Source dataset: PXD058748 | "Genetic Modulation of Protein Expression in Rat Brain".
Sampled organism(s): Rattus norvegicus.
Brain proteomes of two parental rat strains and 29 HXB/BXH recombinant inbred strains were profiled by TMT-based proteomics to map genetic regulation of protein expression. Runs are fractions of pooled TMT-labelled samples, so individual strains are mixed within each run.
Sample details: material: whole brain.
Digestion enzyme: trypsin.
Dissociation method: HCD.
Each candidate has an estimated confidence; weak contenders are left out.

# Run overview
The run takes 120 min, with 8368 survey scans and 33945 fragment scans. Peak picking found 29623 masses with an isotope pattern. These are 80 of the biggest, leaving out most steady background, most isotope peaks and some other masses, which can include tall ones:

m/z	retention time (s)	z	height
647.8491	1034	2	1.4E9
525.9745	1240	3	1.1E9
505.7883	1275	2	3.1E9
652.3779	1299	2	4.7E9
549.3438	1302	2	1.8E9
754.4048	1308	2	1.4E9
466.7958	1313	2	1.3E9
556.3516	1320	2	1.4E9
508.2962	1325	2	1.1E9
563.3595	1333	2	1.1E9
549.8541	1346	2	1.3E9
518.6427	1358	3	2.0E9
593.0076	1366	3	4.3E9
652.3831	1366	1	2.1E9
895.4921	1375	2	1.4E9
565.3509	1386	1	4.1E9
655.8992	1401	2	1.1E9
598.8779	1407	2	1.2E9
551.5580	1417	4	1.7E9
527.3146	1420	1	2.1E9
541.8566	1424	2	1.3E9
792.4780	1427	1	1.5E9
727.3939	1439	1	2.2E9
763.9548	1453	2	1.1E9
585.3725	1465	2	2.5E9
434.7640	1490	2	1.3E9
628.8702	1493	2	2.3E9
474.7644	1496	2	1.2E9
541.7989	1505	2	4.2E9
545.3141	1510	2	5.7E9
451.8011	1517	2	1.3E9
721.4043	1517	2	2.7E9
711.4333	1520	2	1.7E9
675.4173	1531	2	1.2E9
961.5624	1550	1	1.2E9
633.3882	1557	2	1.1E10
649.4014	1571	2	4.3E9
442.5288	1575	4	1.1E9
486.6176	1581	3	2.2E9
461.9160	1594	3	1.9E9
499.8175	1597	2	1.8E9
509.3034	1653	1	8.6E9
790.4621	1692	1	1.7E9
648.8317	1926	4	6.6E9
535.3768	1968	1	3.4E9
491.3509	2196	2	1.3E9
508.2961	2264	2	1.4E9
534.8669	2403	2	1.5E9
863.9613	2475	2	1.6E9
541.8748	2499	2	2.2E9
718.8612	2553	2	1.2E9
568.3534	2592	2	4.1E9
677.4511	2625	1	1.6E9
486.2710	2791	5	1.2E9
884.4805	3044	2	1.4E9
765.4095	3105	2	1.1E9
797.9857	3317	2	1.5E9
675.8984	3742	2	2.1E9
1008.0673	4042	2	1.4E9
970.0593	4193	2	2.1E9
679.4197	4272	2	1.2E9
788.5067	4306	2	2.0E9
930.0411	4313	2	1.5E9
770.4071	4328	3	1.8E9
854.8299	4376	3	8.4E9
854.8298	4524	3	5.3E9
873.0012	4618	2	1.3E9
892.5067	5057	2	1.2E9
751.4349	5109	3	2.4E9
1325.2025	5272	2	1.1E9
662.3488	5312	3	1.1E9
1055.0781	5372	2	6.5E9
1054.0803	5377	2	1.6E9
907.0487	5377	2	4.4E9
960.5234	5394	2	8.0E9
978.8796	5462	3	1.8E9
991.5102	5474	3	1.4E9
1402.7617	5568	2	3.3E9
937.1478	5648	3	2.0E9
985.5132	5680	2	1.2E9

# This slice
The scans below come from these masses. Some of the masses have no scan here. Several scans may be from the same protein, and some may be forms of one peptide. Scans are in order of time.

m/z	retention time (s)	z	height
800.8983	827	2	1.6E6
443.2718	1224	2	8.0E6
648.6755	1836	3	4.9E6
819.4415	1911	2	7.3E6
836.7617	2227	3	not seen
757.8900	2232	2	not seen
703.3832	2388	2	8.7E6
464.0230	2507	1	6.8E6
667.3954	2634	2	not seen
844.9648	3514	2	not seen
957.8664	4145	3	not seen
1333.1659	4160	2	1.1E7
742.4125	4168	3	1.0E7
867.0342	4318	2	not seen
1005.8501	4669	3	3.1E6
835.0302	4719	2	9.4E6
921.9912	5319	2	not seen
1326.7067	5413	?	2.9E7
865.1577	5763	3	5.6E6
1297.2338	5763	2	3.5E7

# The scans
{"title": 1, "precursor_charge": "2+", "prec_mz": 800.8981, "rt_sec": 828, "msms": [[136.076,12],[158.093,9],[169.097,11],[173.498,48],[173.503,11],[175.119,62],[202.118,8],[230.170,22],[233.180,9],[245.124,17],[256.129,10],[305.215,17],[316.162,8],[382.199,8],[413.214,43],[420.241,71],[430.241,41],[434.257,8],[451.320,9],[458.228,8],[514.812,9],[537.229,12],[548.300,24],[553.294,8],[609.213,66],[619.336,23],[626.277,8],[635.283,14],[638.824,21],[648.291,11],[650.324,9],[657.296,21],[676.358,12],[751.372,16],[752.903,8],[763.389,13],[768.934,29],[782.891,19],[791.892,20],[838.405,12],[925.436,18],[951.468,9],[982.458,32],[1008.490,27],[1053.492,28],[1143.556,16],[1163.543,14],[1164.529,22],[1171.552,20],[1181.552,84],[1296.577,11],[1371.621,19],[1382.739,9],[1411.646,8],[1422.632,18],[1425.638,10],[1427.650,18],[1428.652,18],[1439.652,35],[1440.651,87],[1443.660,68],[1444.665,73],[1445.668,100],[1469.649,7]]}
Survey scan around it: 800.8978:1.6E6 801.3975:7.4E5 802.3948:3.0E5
Proposed peptide: [TMTpro]-DQAGSSTGYPASR
How sure: 0.99
Lower-ranked matches: none close
Protein: RCR-type E3 ubiquitin transferase (Mycbp2, A0A8I6A2N3)
Fragment matches: imm. Y at 136.076; y1-NH3 at 158.093; internal-PA at 169.097; y1 at 175.119; y2-NH3 at 245.124; internal-PAS at 256.129; cleaved tag at 305.215; y3-NH3 at 316.162; y4-NH3 at 413.214; b1 at 420.241; y4 at 430.241; b2 at 548.300; b3 at 619.336; y6 at 650.324; b4 at 676.358; y7 at 751.372; b5 at 763.389; precursor-H2O 2+ at 791.892; y8 at 838.405; y9 at 925.436; b7 at 951.468; y10 at 982.458; b8 at 1008.490; y11 at 1053.492; a9 at 1143.556; y12-H2O at 1163.543; y12-NH3 at 1164.529; b9 at 1171.552; y12 at 1181.552

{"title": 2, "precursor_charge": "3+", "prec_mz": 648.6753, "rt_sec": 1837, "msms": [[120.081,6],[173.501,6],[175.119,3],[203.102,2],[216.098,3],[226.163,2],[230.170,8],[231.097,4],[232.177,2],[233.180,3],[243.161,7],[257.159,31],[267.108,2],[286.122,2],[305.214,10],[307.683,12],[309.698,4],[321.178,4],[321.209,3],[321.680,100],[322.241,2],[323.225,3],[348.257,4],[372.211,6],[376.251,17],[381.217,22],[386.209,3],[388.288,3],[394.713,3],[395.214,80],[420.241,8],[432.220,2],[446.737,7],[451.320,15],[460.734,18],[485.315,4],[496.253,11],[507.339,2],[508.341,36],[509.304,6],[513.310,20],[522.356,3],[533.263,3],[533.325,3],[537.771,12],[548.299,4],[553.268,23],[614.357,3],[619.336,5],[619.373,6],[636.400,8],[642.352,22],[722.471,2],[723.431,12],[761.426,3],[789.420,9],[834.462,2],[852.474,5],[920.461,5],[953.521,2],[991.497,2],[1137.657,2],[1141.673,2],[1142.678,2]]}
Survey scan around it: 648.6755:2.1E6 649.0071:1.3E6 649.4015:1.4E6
Proposed peptide: [TMTpro]-AHEFMATESQGK[TMTpro]
How sure: 0.99
Lower-ranked matches: none close
Protein: La ribonucleoprotein domain family, member 6 (Predicted) (Larp6, A6J549)
Fragment matches: imm. F at 120.081; internal-TE-CO at 203.102; internal-SQ at 216.098; y1 2+ at 226.163; internal-TE at 231.097; b2 2+ at 257.159; internal-HE at 267.108; cleaved tag at 305.214; b3 2+ at 321.680; a1 at 348.257; b1 at 376.251; b4-H2O 2+ at 386.209; b4 2+ at 395.214; y1 at 451.320; b5 2+ at 460.734; a2 at 485.315; b6 2+ at 496.253; y2 at 508.341; b2 at 513.310; b7-H2O 2+ at 537.771; a3 at 614.357; y3-NH3 at 619.373; y3 at 636.400; b3 at 642.352; y4 at 723.431; a4 at 761.426; b4 at 789.420; y5-H2O at 834.462; y5 at 852.474; b5 at 920.461; y6 at 953.521; b6 at 991.497

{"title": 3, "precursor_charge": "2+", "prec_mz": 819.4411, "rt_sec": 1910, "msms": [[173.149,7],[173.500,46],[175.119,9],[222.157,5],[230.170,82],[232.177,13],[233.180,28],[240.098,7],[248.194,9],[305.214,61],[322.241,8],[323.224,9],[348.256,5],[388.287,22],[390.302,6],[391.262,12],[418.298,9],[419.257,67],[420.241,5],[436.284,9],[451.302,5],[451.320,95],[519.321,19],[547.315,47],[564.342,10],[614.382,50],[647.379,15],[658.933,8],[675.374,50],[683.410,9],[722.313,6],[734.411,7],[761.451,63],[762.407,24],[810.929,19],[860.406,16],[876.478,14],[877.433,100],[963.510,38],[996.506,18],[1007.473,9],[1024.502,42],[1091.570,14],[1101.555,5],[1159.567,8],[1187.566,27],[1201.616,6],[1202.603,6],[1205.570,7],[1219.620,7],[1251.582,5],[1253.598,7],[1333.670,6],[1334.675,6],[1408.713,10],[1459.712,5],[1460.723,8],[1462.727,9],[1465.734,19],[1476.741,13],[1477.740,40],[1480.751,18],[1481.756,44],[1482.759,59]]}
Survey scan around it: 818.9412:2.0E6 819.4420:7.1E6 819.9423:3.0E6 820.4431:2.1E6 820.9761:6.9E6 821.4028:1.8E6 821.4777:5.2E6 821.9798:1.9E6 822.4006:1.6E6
Proposed peptide: [TMTpro]-NQQSDFYK[TMTpro]
How sure: 0.99
Lower-ranked matches: none close
Protein: STEAP2 metalloreductase (Steap2, D4A6H3)
Fragment matches: cleaved tag at 305.214; a1 at 391.262; b1 at 419.257; y1 at 451.320; a2 at 519.321; b2 at 547.315; y2 at 614.382; a3 at 647.379; b3 at 675.374; a4 at 734.411; y3 at 761.451; b4 at 762.407; precursor-NH3 2+ at 810.929; b5-NH3 at 860.406; y4 at 876.478; b5 at 877.433; y5 at 963.510; a6 at 996.506; b6-NH3 at 1007.473; b6 at 1024.502; y6 at 1091.570; a7 at 1159.567; b7 at 1187.566; y7-H2O at 1201.616; y7-NH3 at 1202.603; y7 at 1219.620

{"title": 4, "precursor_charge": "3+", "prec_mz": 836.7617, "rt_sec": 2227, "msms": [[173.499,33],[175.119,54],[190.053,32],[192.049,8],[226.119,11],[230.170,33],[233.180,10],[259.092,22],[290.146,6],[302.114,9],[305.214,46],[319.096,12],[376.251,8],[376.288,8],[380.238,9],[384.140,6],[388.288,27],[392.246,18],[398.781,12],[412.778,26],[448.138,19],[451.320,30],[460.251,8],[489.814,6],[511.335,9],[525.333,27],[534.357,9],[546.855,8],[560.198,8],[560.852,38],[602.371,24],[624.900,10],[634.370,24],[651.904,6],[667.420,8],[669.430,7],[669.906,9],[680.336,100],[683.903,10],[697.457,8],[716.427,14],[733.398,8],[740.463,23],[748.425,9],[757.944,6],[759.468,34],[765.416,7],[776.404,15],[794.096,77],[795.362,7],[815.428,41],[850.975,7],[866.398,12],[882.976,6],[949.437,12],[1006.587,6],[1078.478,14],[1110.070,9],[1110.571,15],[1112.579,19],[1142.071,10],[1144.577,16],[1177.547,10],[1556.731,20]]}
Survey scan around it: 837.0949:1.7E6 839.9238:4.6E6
Proposed peptide: [TMTpro]-SK[TMTpro]PGAAM[Oxidation]VEM[Oxidation]ADGYAVDR
How sure: 0.99
Lower-ranked matches: none close
Protein: Heterogeneous nuclear ribonucleoprotein L (Hnrnpl, F1LQ48)
Fragment matches: y1 at 175.119; internal-PGA at 226.119; y2 at 290.146; cleaved tag at 305.214; b1 at 392.246; b2 2+ at 412.778; y4 at 460.251; b4 2+ at 489.814; b5 2+ at 525.333; b6 2+ at 560.852; b7 2+ at 634.370; y6 at 680.336; b8 2+ at 683.903; b9 2+ at 748.425; y7 at 795.362; precursor-CH4SO 3+ at 815.428; y8 at 866.398; y9-CH4SO at 949.437; y10-CH4SO at 1078.478; b16 2+ at 1110.070; b16 2+ isotope at 1110.571; y11-CH4SO at 1177.547

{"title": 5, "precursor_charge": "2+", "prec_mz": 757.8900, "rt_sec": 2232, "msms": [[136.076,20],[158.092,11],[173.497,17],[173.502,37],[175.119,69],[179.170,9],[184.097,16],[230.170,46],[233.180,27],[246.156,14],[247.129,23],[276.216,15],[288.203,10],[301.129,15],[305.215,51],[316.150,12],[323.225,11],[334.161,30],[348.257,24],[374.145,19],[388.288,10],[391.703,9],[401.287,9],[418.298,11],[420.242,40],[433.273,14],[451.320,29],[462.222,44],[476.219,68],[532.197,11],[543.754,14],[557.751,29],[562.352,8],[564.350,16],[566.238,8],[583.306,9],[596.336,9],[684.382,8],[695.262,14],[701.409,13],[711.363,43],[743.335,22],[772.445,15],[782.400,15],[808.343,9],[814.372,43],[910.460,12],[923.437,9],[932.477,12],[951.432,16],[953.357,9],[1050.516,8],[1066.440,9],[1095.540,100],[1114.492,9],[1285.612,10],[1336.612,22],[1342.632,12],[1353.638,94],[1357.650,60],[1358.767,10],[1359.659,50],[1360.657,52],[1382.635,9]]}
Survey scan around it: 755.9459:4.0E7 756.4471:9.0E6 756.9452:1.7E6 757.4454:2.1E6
Proposed peptide: [TMTpro]-DYC[Carbamidomethyl]AHYLIR
How sure: 0.99
Lower-ranked matches: none close
Protein: NADH dehydrogenase [ubiquinone] 1 beta subcomplex subunit 7 (Ndufb7, D3ZLT1)
Fragment matches: imm. Y at 136.076; y1-NH3 at 158.092; y1 at 175.119; y2 at 288.203; cleaved tag at 305.215; y3 at 401.287; b1 at 420.242; b5 2+ at 476.219; internal-YC[Carbamidomethyl]AH at 532.197; b6 2+ at 557.751; y4 at 564.350; b2 at 583.306; y5-NH3 at 684.382; y5 at 701.409; b3 at 743.335; y6 at 772.445; b4 at 814.372; a5 at 923.437; y7 at 932.477; b5 at 951.432; y8 at 1095.540; b6 at 1114.492

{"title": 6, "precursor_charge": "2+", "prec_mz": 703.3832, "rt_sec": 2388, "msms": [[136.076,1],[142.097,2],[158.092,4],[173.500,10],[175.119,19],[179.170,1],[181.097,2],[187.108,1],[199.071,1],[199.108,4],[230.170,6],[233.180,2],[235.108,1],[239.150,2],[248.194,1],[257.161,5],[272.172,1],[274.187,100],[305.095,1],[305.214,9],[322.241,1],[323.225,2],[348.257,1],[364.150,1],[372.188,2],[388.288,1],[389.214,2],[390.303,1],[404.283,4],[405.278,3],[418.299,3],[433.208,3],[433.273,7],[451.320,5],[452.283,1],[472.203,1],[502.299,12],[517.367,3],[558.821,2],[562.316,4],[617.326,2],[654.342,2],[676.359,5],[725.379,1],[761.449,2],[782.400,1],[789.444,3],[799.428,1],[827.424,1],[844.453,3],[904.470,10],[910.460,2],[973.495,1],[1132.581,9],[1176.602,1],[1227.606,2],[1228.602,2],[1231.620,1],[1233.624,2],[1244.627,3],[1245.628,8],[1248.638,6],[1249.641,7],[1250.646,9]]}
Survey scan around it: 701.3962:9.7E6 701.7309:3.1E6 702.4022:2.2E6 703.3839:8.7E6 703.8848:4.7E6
Proposed peptide: [TMTpro]-QENLDIDVR
How sure: 0.99
Lower-ranked matches: none close
Protein: Adenosine deaminase-like (A0ABK0M726)
Fragment matches: y1-NH3 at 158.092; y1 at 175.119; y2-NH3 at 257.161; y2 at 274.187; cleaved tag at 305.214; y3-NH3 at 372.188; y3 at 389.214; a1 at 405.278; b1 at 433.273; internal-ENLD at 472.203; y4 at 502.299; b2 at 562.316; y5 at 617.326; b3 at 676.359; a4 at 761.449; b4 at 789.444; y7-NH3 at 827.424; y7 at 844.453; b5 at 904.470; y8 at 973.495; b7 at 1132.581

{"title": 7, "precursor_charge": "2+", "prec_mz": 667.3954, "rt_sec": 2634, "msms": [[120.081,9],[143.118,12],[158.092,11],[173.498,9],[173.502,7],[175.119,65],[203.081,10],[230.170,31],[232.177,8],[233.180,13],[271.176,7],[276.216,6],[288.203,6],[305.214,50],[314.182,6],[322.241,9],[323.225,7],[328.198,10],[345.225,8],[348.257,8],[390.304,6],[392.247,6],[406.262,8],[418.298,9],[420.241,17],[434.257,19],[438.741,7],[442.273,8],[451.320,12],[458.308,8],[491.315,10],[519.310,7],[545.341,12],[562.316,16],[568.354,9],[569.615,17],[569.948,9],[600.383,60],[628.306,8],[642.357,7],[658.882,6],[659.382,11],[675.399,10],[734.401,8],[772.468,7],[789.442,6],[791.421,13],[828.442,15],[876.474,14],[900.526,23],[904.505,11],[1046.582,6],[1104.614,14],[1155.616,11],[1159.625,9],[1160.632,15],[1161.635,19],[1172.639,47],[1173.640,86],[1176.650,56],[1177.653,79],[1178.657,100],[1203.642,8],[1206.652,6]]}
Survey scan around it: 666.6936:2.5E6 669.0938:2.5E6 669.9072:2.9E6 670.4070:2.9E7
Proposed peptide: [TMTpro]-EQLNSIGLR
How sure: 0.90
Lower-ranked matches: none close
Protein: Serine/threonine-protein kinase TBK1 (Tbk1, D4A7D3)
Fragment matches: y1-NH3 at 158.092; y1 at 175.119; y2-NH3 at 271.176; y2 at 288.203; cleaved tag at 305.214; y3-NH3 at 328.198; y3 at 345.225; a1 at 406.262; b1 at 434.257; y4 at 458.308; y5 at 545.341; b2 at 562.316; y6-NH3 at 642.357; precursor-NH3 2+ at 658.882; y6 at 659.382; b3 at 675.399; y7 at 772.468; b4 at 789.442; b5 at 876.474; y8 at 900.526; b7 at 1046.582

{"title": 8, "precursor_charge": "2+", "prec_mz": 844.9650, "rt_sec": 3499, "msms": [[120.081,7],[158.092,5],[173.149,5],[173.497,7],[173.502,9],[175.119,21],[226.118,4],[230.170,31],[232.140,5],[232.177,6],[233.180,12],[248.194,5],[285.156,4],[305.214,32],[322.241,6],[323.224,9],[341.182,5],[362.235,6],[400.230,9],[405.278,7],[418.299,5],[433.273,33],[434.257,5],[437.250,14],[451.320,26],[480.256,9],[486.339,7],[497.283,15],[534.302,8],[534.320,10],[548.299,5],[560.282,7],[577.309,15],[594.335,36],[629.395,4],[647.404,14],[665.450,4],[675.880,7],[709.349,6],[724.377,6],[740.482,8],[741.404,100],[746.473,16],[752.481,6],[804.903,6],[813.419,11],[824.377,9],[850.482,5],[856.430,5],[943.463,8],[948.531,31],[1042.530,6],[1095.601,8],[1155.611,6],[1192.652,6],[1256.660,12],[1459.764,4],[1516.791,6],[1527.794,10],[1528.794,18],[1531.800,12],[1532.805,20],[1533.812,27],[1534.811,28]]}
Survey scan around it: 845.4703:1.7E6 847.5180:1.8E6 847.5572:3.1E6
Proposed peptide: [TMTpro]-QTLVSDFPPPAGR
How sure: 0.99
Lower-ranked matches: none close
Protein: Rab3 GTPase-activating protein catalytic subunit (rCG_46526, A6IBW4)
Fragment matches: imm. F at 120.081; y1-NH3 at 158.092; y1 at 175.119; internal-PAG at 226.118; y2 at 232.140; cleaved tag at 305.214; y4 at 400.230; a1 at 405.278; b1 at 433.273; y5-NH3 at 480.256; y5 at 497.283; b2 at 534.320; y6-NH3 at 577.309; y6 at 594.335; b3-H2O at 629.395; b3 at 647.404; y7-NH3 at 724.377; y7 at 741.404; b4 at 746.473; y8 at 856.430; y9 at 943.463; b6 at 948.531; y10 at 1042.530; b7 at 1095.601; y11 at 1155.611; b8 at 1192.652; y12 at 1256.660

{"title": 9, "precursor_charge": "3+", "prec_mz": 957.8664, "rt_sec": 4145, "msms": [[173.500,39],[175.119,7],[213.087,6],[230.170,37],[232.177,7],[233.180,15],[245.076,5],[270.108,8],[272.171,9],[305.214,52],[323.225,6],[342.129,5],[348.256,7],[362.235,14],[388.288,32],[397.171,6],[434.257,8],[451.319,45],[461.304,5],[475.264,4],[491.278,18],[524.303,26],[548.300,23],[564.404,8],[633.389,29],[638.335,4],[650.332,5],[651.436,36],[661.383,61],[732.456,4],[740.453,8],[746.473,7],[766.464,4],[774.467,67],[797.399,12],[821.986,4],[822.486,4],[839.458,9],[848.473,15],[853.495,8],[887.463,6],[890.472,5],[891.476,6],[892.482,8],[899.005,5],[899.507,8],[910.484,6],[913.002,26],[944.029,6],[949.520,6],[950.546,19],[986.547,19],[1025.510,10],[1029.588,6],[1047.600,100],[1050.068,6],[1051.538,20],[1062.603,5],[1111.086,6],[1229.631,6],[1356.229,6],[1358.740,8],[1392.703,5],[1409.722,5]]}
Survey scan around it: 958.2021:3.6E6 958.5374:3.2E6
Proposed peptide: [TMTpro]-GEGILPDGGEYK[TMTpro]PPSDSLK[TMTpro]
How sure: 0.99
Lower-ranked matches: none close
Protein: Epsilon-sarcoglycan (Sgce, Q6YAT4)
Fragment matches: internal-PD at 213.087; internal-PDG at 270.108; cleaved tag at 305.214; b1 at 362.235; internal-PPSD at 397.171; y1 at 451.319; b2 at 491.278; y7 2+ at 524.303; b3 at 548.300; y2 at 564.404; a4 at 633.389; y3 at 651.436; b4 at 661.383; y8 2+ at 740.453; a5 at 746.473; y4 at 766.464; b5 at 774.467; y9 2+ at 821.986; y9 2+ isotope at 822.486; y5 at 853.495; b12 2+ at 913.002; y6 at 950.546; b7 at 986.547; y7-H2O at 1029.588; y7 at 1047.600; b16 2+ at 1111.086; b10 at 1229.631; b11 at 1392.703

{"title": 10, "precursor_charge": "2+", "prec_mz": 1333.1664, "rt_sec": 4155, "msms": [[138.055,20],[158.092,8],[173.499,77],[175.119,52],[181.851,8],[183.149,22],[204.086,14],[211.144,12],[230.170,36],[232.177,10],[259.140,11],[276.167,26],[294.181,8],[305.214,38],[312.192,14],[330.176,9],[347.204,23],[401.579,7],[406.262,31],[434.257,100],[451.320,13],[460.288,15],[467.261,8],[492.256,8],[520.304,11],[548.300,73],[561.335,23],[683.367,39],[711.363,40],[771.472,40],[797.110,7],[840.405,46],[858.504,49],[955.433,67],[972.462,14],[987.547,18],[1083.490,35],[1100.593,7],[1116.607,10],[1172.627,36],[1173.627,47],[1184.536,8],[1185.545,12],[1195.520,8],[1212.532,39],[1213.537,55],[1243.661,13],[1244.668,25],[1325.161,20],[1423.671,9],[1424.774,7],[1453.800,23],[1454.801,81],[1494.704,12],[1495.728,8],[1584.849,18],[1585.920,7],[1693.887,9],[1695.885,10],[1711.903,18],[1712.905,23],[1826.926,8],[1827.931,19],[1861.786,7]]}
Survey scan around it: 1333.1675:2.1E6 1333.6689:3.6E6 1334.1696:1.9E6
Proposed peptide: [TMTpro]-ENYEDQEPLAGQESPITLATR
How sure: 0.99
Lower-ranked matches: none close
Protein: Tankyrase 1 binding protein 1 (Tnks1bp1, D3ZF26)
Fragment matches: y1-NH3 at 158.092; y1 at 175.119; internal-PL-CO at 183.149; internal-PL at 211.144; y2-NH3 at 259.140; y2 at 276.167; internal-PIT-H2O at 294.181; cleaved tag at 305.214; internal-PIT at 312.192; y3-NH3 at 330.176; y3 at 347.204; a1 at 406.262; b1 at 434.257; y4 at 460.288; internal-PLAGQ at 467.261; a2 at 520.304; b2 at 548.300; y5 at 561.335; a3 at 683.367; b3 at 711.363; y7 at 771.472; b4 at 840.405; y8 at 858.504; b5 at 955.433; y9 at 987.547; b6 at 1083.490; y11 at 1172.627; y11 isotope at 1173.627; a7 at 1184.536; a7 isotope at 1185.545; b7 at 1212.532; b7 isotope at 1213.537; y12 at 1243.661; y14 at 1453.800; y16-NH3 at 1693.887

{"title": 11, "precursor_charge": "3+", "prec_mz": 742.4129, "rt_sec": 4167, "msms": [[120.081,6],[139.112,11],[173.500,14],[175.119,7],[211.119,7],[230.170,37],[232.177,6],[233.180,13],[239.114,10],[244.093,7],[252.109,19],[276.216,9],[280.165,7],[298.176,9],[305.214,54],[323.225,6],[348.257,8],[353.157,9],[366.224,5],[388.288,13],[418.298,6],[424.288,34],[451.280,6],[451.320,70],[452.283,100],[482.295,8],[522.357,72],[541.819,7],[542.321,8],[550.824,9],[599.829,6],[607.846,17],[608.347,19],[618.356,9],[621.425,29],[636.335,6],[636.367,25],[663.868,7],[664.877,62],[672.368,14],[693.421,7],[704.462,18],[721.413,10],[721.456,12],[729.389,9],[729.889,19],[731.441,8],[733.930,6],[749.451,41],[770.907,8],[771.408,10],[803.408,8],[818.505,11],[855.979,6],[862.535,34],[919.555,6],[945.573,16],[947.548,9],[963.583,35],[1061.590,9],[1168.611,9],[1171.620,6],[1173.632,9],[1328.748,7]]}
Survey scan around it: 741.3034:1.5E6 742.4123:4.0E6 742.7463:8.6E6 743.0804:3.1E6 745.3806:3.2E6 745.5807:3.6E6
Proposed peptide: [TMTpro]-FPSLLTHNENM[Oxidation]VAK[TMTpro]
How sure: 0.99
Lower-ranked matches: none close
Protein: Large ribosomal subunit protein uL1 (Rpl10a, P62907)
Fragment matches: imm. F at 120.081; internal-TH-CO at 211.119; internal-TH at 239.114; internal-NE at 244.093; internal-HN at 252.109; internal-PSL-H2O at 280.165; internal-PSL at 298.176; cleaved tag at 305.214; internal-THN at 353.157; a1 at 424.288; y1 at 451.320; b1 at 452.283; y2 at 522.357; b7-H2O 2+ at 541.819; b7-H2O 2+ isotope at 542.321; b7 2+ at 550.824; b8 2+ at 607.846; b8 2+ isotope at 608.347; b3-H2O at 618.356; y3 at 621.425; b3 at 636.367; b9 2+ at 672.368; y4-CH4SO at 704.462; a4 at 721.456; b10 2+ at 729.389; y10-H2O 2+ at 729.889; b4-H2O at 731.441; b4 at 749.451; y5-CH4SO at 818.505; b5 at 862.535; b6-H2O at 945.573; y6-CH4SO at 947.548; b6 at 963.583; y7-CH4SO at 1061.590

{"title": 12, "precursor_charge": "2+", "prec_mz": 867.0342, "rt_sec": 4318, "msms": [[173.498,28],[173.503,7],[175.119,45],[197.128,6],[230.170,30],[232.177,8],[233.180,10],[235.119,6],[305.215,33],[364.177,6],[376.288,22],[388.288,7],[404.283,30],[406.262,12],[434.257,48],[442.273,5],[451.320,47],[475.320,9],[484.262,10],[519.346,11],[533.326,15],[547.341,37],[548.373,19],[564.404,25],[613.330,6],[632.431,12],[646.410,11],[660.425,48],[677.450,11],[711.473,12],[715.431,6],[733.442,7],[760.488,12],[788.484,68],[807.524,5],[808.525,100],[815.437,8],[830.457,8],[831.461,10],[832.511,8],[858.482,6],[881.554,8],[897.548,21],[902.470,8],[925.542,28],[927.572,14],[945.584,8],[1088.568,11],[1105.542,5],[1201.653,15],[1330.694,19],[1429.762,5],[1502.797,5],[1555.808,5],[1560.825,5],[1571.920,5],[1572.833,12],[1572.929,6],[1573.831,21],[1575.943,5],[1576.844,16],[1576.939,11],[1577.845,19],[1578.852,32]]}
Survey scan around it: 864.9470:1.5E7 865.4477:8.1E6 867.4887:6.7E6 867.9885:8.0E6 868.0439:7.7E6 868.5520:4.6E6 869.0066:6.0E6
Proposed peptide: [TMTpro]-ELLQHPFLK[TMTpro]
How sure: 0.99
Lower-ranked matches: none close
Protein: Serine/threonine-protein kinase PAK 3 (Pak3, Q62829) (or a close relative)
Fragment matches: internal-HP at 235.119; cleaved tag at 305.215; a1 at 406.262; b1 at 434.257; y1 at 451.320; a2 at 519.346; b2 at 547.341; y2 at 564.404; a3 at 632.431; b3 at 660.425; y3 at 711.473; a4 at 760.488; b4 at 788.484; y4 at 808.525; a5 at 897.548; b5 at 925.542; y5 at 945.584
Probable co-eluting peptide: [TMTpro]-VELSVSGQNLLDR, charge 2, m/z 867.49; its peaks: y1 at 175.119; b2 at 533.326; b3 at 646.410; b4 at 733.442; y7 at 815.437; b5 at 832.511; y8 at 902.470; y10 at 1088.568; y11 at 1201.653; y12 at 1330.694

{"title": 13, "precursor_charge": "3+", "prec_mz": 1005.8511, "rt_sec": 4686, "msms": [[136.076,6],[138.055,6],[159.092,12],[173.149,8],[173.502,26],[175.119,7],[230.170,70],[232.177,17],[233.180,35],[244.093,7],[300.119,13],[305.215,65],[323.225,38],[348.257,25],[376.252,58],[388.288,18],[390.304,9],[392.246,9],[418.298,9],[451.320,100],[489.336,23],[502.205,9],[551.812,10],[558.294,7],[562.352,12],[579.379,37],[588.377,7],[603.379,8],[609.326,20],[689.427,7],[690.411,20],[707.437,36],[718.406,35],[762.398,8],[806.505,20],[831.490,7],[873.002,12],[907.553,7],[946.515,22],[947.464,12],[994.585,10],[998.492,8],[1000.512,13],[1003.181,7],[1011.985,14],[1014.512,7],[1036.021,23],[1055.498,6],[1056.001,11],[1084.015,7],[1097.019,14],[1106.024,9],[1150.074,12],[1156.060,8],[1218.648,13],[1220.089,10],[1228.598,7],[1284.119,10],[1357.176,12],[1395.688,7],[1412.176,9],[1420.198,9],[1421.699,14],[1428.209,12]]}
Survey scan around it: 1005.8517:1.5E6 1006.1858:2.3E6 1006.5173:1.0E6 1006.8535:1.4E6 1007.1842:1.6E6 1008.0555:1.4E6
Proposed peptide: [TMTpro]-AINDLDRDFWNNNESTVQQK[TMTpro]
How sure: 0.99
Lower-ranked matches: none close
Protein: Isoform 2 of Synaptotagmin-7 (Syt7, Q62747-2) (or a close relative)
Fragment matches: imm. W at 159.092; internal-NE at 244.093; cleaved tag at 305.215; a1 at 348.257; b1 at 376.252; y1 at 451.320; b2 at 489.336; b7 2+ at 551.812; y2-NH3 at 562.352; y2 at 579.379; b3 at 603.379; b8 2+ at 609.326; y3-H2O at 689.427; y3-NH3 at 690.411; y3 at 707.437; b4 at 718.406; y4 at 806.505; b5 at 831.490; y5 at 907.553; b6 at 946.515; y6 at 994.585; b16-NH3 2+ at 1097.019

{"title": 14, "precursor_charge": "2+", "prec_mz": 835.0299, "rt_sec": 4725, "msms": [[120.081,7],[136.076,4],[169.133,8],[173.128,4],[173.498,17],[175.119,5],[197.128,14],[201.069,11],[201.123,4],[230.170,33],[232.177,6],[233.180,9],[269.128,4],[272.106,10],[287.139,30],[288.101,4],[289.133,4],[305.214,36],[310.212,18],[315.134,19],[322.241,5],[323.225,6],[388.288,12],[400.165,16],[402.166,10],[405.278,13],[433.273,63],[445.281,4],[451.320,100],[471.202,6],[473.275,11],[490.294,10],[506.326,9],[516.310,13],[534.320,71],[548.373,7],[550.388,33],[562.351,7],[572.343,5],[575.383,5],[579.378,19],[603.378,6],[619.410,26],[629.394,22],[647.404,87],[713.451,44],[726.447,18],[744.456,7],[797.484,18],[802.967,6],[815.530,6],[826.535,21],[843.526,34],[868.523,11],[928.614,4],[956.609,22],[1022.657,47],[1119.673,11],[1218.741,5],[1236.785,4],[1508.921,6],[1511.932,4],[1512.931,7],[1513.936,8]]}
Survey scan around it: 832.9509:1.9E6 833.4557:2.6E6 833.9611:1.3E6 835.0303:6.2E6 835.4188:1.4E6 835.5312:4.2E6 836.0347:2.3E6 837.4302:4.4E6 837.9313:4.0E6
Proposed peptide: [TMTpro]-QTLPVIYVK[TMTpro]
How sure: 0.99
Lower-ranked matches: none close
Protein: Glycogen synthase kinase-3 beta (Gsk3b, P18266)
Fragment matches: imm. Y at 136.076; internal-PV-CO at 169.133; internal-PV at 197.128; cleaved tag at 305.214; internal-LPV at 310.212; a1 at 405.278; b1 at 433.273; y1 at 451.320; internal-PVIY at 473.275; a2 at 506.326; b2-H2O at 516.310; b2 at 534.320; y2 at 550.388; internal-PVIYV at 572.343; a3 at 619.410; b3-H2O at 629.394; b3 at 647.404; y3 at 713.451; b4-H2O at 726.447; b4 at 744.456; a5 at 815.530; y4 at 826.535; b5 at 843.526; a6 at 928.614; b6 at 956.609; y6 at 1022.657; b7 at 1119.673; b8 at 1218.741; y8 at 1236.785

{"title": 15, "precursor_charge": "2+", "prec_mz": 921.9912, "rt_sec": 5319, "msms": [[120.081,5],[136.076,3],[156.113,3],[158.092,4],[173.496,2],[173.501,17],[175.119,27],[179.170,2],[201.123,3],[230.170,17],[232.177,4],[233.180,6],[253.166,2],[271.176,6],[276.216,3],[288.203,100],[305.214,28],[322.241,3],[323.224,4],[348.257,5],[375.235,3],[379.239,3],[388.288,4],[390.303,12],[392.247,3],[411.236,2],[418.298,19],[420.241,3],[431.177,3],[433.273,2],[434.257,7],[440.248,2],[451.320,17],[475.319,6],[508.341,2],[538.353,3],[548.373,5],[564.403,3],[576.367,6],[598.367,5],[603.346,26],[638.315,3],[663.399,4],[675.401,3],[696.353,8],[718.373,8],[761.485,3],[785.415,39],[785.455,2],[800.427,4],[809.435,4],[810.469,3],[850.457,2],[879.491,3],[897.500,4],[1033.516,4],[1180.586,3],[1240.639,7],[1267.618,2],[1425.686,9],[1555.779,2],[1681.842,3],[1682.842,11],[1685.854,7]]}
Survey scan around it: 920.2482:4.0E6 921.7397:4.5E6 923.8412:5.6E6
Proposed peptide: [TMTpro]-IGTSFSVEDISDIR
How sure: 0.99
Lower-ranked matches: none close
Protein: 18S rRNA (pseudouridine(1248)-N1)-methyltransferase (Emg1, A6ILJ1)
Fragment matches: imm. F at 120.081; y1-NH3 at 158.092; y1 at 175.119; internal-IS at 201.123; y2-NH3 at 271.176; y2 at 288.203; cleaved tag at 305.214; a1 at 390.303; b1 at 418.298; internal-SVED at 431.177; b2 at 475.319; a3 at 548.373; b3 at 576.367; y5 at 603.346; b4 at 663.399; y6 at 718.373; b5 at 810.469; b6-H2O at 879.491; b6 at 897.500; y9 at 1033.516; y10 at 1180.586; b9 at 1240.639; y11 at 1267.618; y13 at 1425.686; b12 at 1555.779

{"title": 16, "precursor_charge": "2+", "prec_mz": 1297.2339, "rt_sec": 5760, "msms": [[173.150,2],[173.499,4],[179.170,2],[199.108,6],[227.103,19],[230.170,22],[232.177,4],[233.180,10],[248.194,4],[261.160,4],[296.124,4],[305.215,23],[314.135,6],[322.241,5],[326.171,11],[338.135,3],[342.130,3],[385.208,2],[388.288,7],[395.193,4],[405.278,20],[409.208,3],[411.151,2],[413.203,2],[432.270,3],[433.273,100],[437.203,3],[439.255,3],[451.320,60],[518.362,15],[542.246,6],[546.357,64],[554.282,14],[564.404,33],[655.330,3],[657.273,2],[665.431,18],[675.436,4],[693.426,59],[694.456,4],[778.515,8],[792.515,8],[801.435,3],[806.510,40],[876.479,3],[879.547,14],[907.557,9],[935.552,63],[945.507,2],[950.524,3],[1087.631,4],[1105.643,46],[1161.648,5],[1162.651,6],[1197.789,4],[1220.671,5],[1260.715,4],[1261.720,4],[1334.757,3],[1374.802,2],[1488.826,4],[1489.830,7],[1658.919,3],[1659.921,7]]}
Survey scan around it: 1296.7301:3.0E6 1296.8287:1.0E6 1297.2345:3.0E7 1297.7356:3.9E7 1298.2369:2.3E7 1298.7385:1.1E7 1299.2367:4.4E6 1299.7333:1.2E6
Proposed peptide: [TMTpro]-QLFLEPEVLDPESVELK[TMTpro]
How sure: 0.99
Lower-ranked matches: none close
Protein: Flap endonuclease 1 (Fen1, Q5XIP6)
Fragment matches: internal-EP-CO at 199.108; internal-EP at 227.103; internal-LF at 261.160; internal-PES-H2O at 296.124; cleaved tag at 305.215; internal-PES at 314.135; internal-PEV at 326.171; internal-DPE at 342.130; a1 at 405.278; internal-PESV at 413.203; b1 at 433.273; internal-PEVL at 439.255; y1 at 451.320; a2 at 518.362; internal-PESVE at 542.246; b2 at 546.357; internal-PEVLD at 554.282; y2 at 564.404; internal-PESVEL at 655.330; a3 at 665.431; y3-H2O at 675.436; b3 at 693.426; a4 at 778.515; y4 at 792.515; b4 at 806.510; y5 at 879.547; a5 at 907.557; b5 at 935.552; y7-H2O at 1087.631; y7 at 1105.643; b7 at 1161.648; b7 isotope at 1162.651; y8 at 1220.671; b8 at 1260.715; b8 isotope at 1261.720; b10 at 1488.826; b10 isotope at 1489.830; y12 at 1658.919; y12 isotope at 1659.921

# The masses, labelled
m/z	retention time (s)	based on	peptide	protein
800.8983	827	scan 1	[TMTpro]-DQAGSSTGYPASR	Mycbp2
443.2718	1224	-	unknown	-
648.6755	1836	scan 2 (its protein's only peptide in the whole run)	[TMTpro]-AHEFMATESQGK[TMTpro]	Larp6 (rests on one peptide)
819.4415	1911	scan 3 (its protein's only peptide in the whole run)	[TMTpro]-NQQSDFYK[TMTpro]	Steap2 (rests on one peptide)
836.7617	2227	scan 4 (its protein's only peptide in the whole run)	[TMTpro]-SK[TMTpro]PGAAM[Oxidation]VEM[Oxidation]ADGYAVDR	Hnrnpl (rests on one peptide)
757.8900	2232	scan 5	[TMTpro]-DYC[Carbamidomethyl]AHYLIR	Ndufb7
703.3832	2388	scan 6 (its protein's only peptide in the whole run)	[TMTpro]-QENLDIDVR	Adenosine deaminase-like (A0ABK0M726) (rests on one peptide)
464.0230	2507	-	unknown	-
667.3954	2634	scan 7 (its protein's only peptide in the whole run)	[TMTpro]-EQLNSIGLR	Tbk1 (rests on one peptide)
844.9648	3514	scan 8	[TMTpro]-QTLVSDFPPPAGR	Rab3 GTPase-activating protein catalytic subunit (A6IBW4)
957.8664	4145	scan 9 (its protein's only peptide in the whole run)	[TMTpro]-GEGILPDGGEYK[TMTpro]PPSDSLK[TMTpro]	Sgce (rests on one peptide)
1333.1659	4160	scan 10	[TMTpro]-ENYEDQEPLAGQESPITLATR	Tnks1bp1
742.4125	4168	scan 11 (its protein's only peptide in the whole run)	[TMTpro]-FPSLLTHNENM[Oxidation]VAK[TMTpro]	Rpl10a (rests on one peptide)
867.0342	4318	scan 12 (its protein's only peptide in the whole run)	[TMTpro]-ELLQHPFLK[TMTpro]	Pak3 (or a close relative) (rests on one peptide)
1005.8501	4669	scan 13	[TMTpro]-AINDLDRDFWNNNESTVQQK[TMTpro]	Syt7 (or a close relative)
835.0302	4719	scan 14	[TMTpro]-QTLPVIYVK[TMTpro]	Gsk3b
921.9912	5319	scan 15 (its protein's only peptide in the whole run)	[TMTpro]-IGTSFSVEDISDIR	Emg1 (rests on one peptide)
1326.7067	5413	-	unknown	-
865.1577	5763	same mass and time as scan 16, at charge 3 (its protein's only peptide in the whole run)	[TMTpro]-QLFLEPEVLDPESVELK[TMTpro]	Fen1 (rests on one peptide)
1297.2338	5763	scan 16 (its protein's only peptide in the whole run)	[TMTpro]-QLFLEPEVLDPESVELK[TMTpro]	Fen1 (rests on one peptide)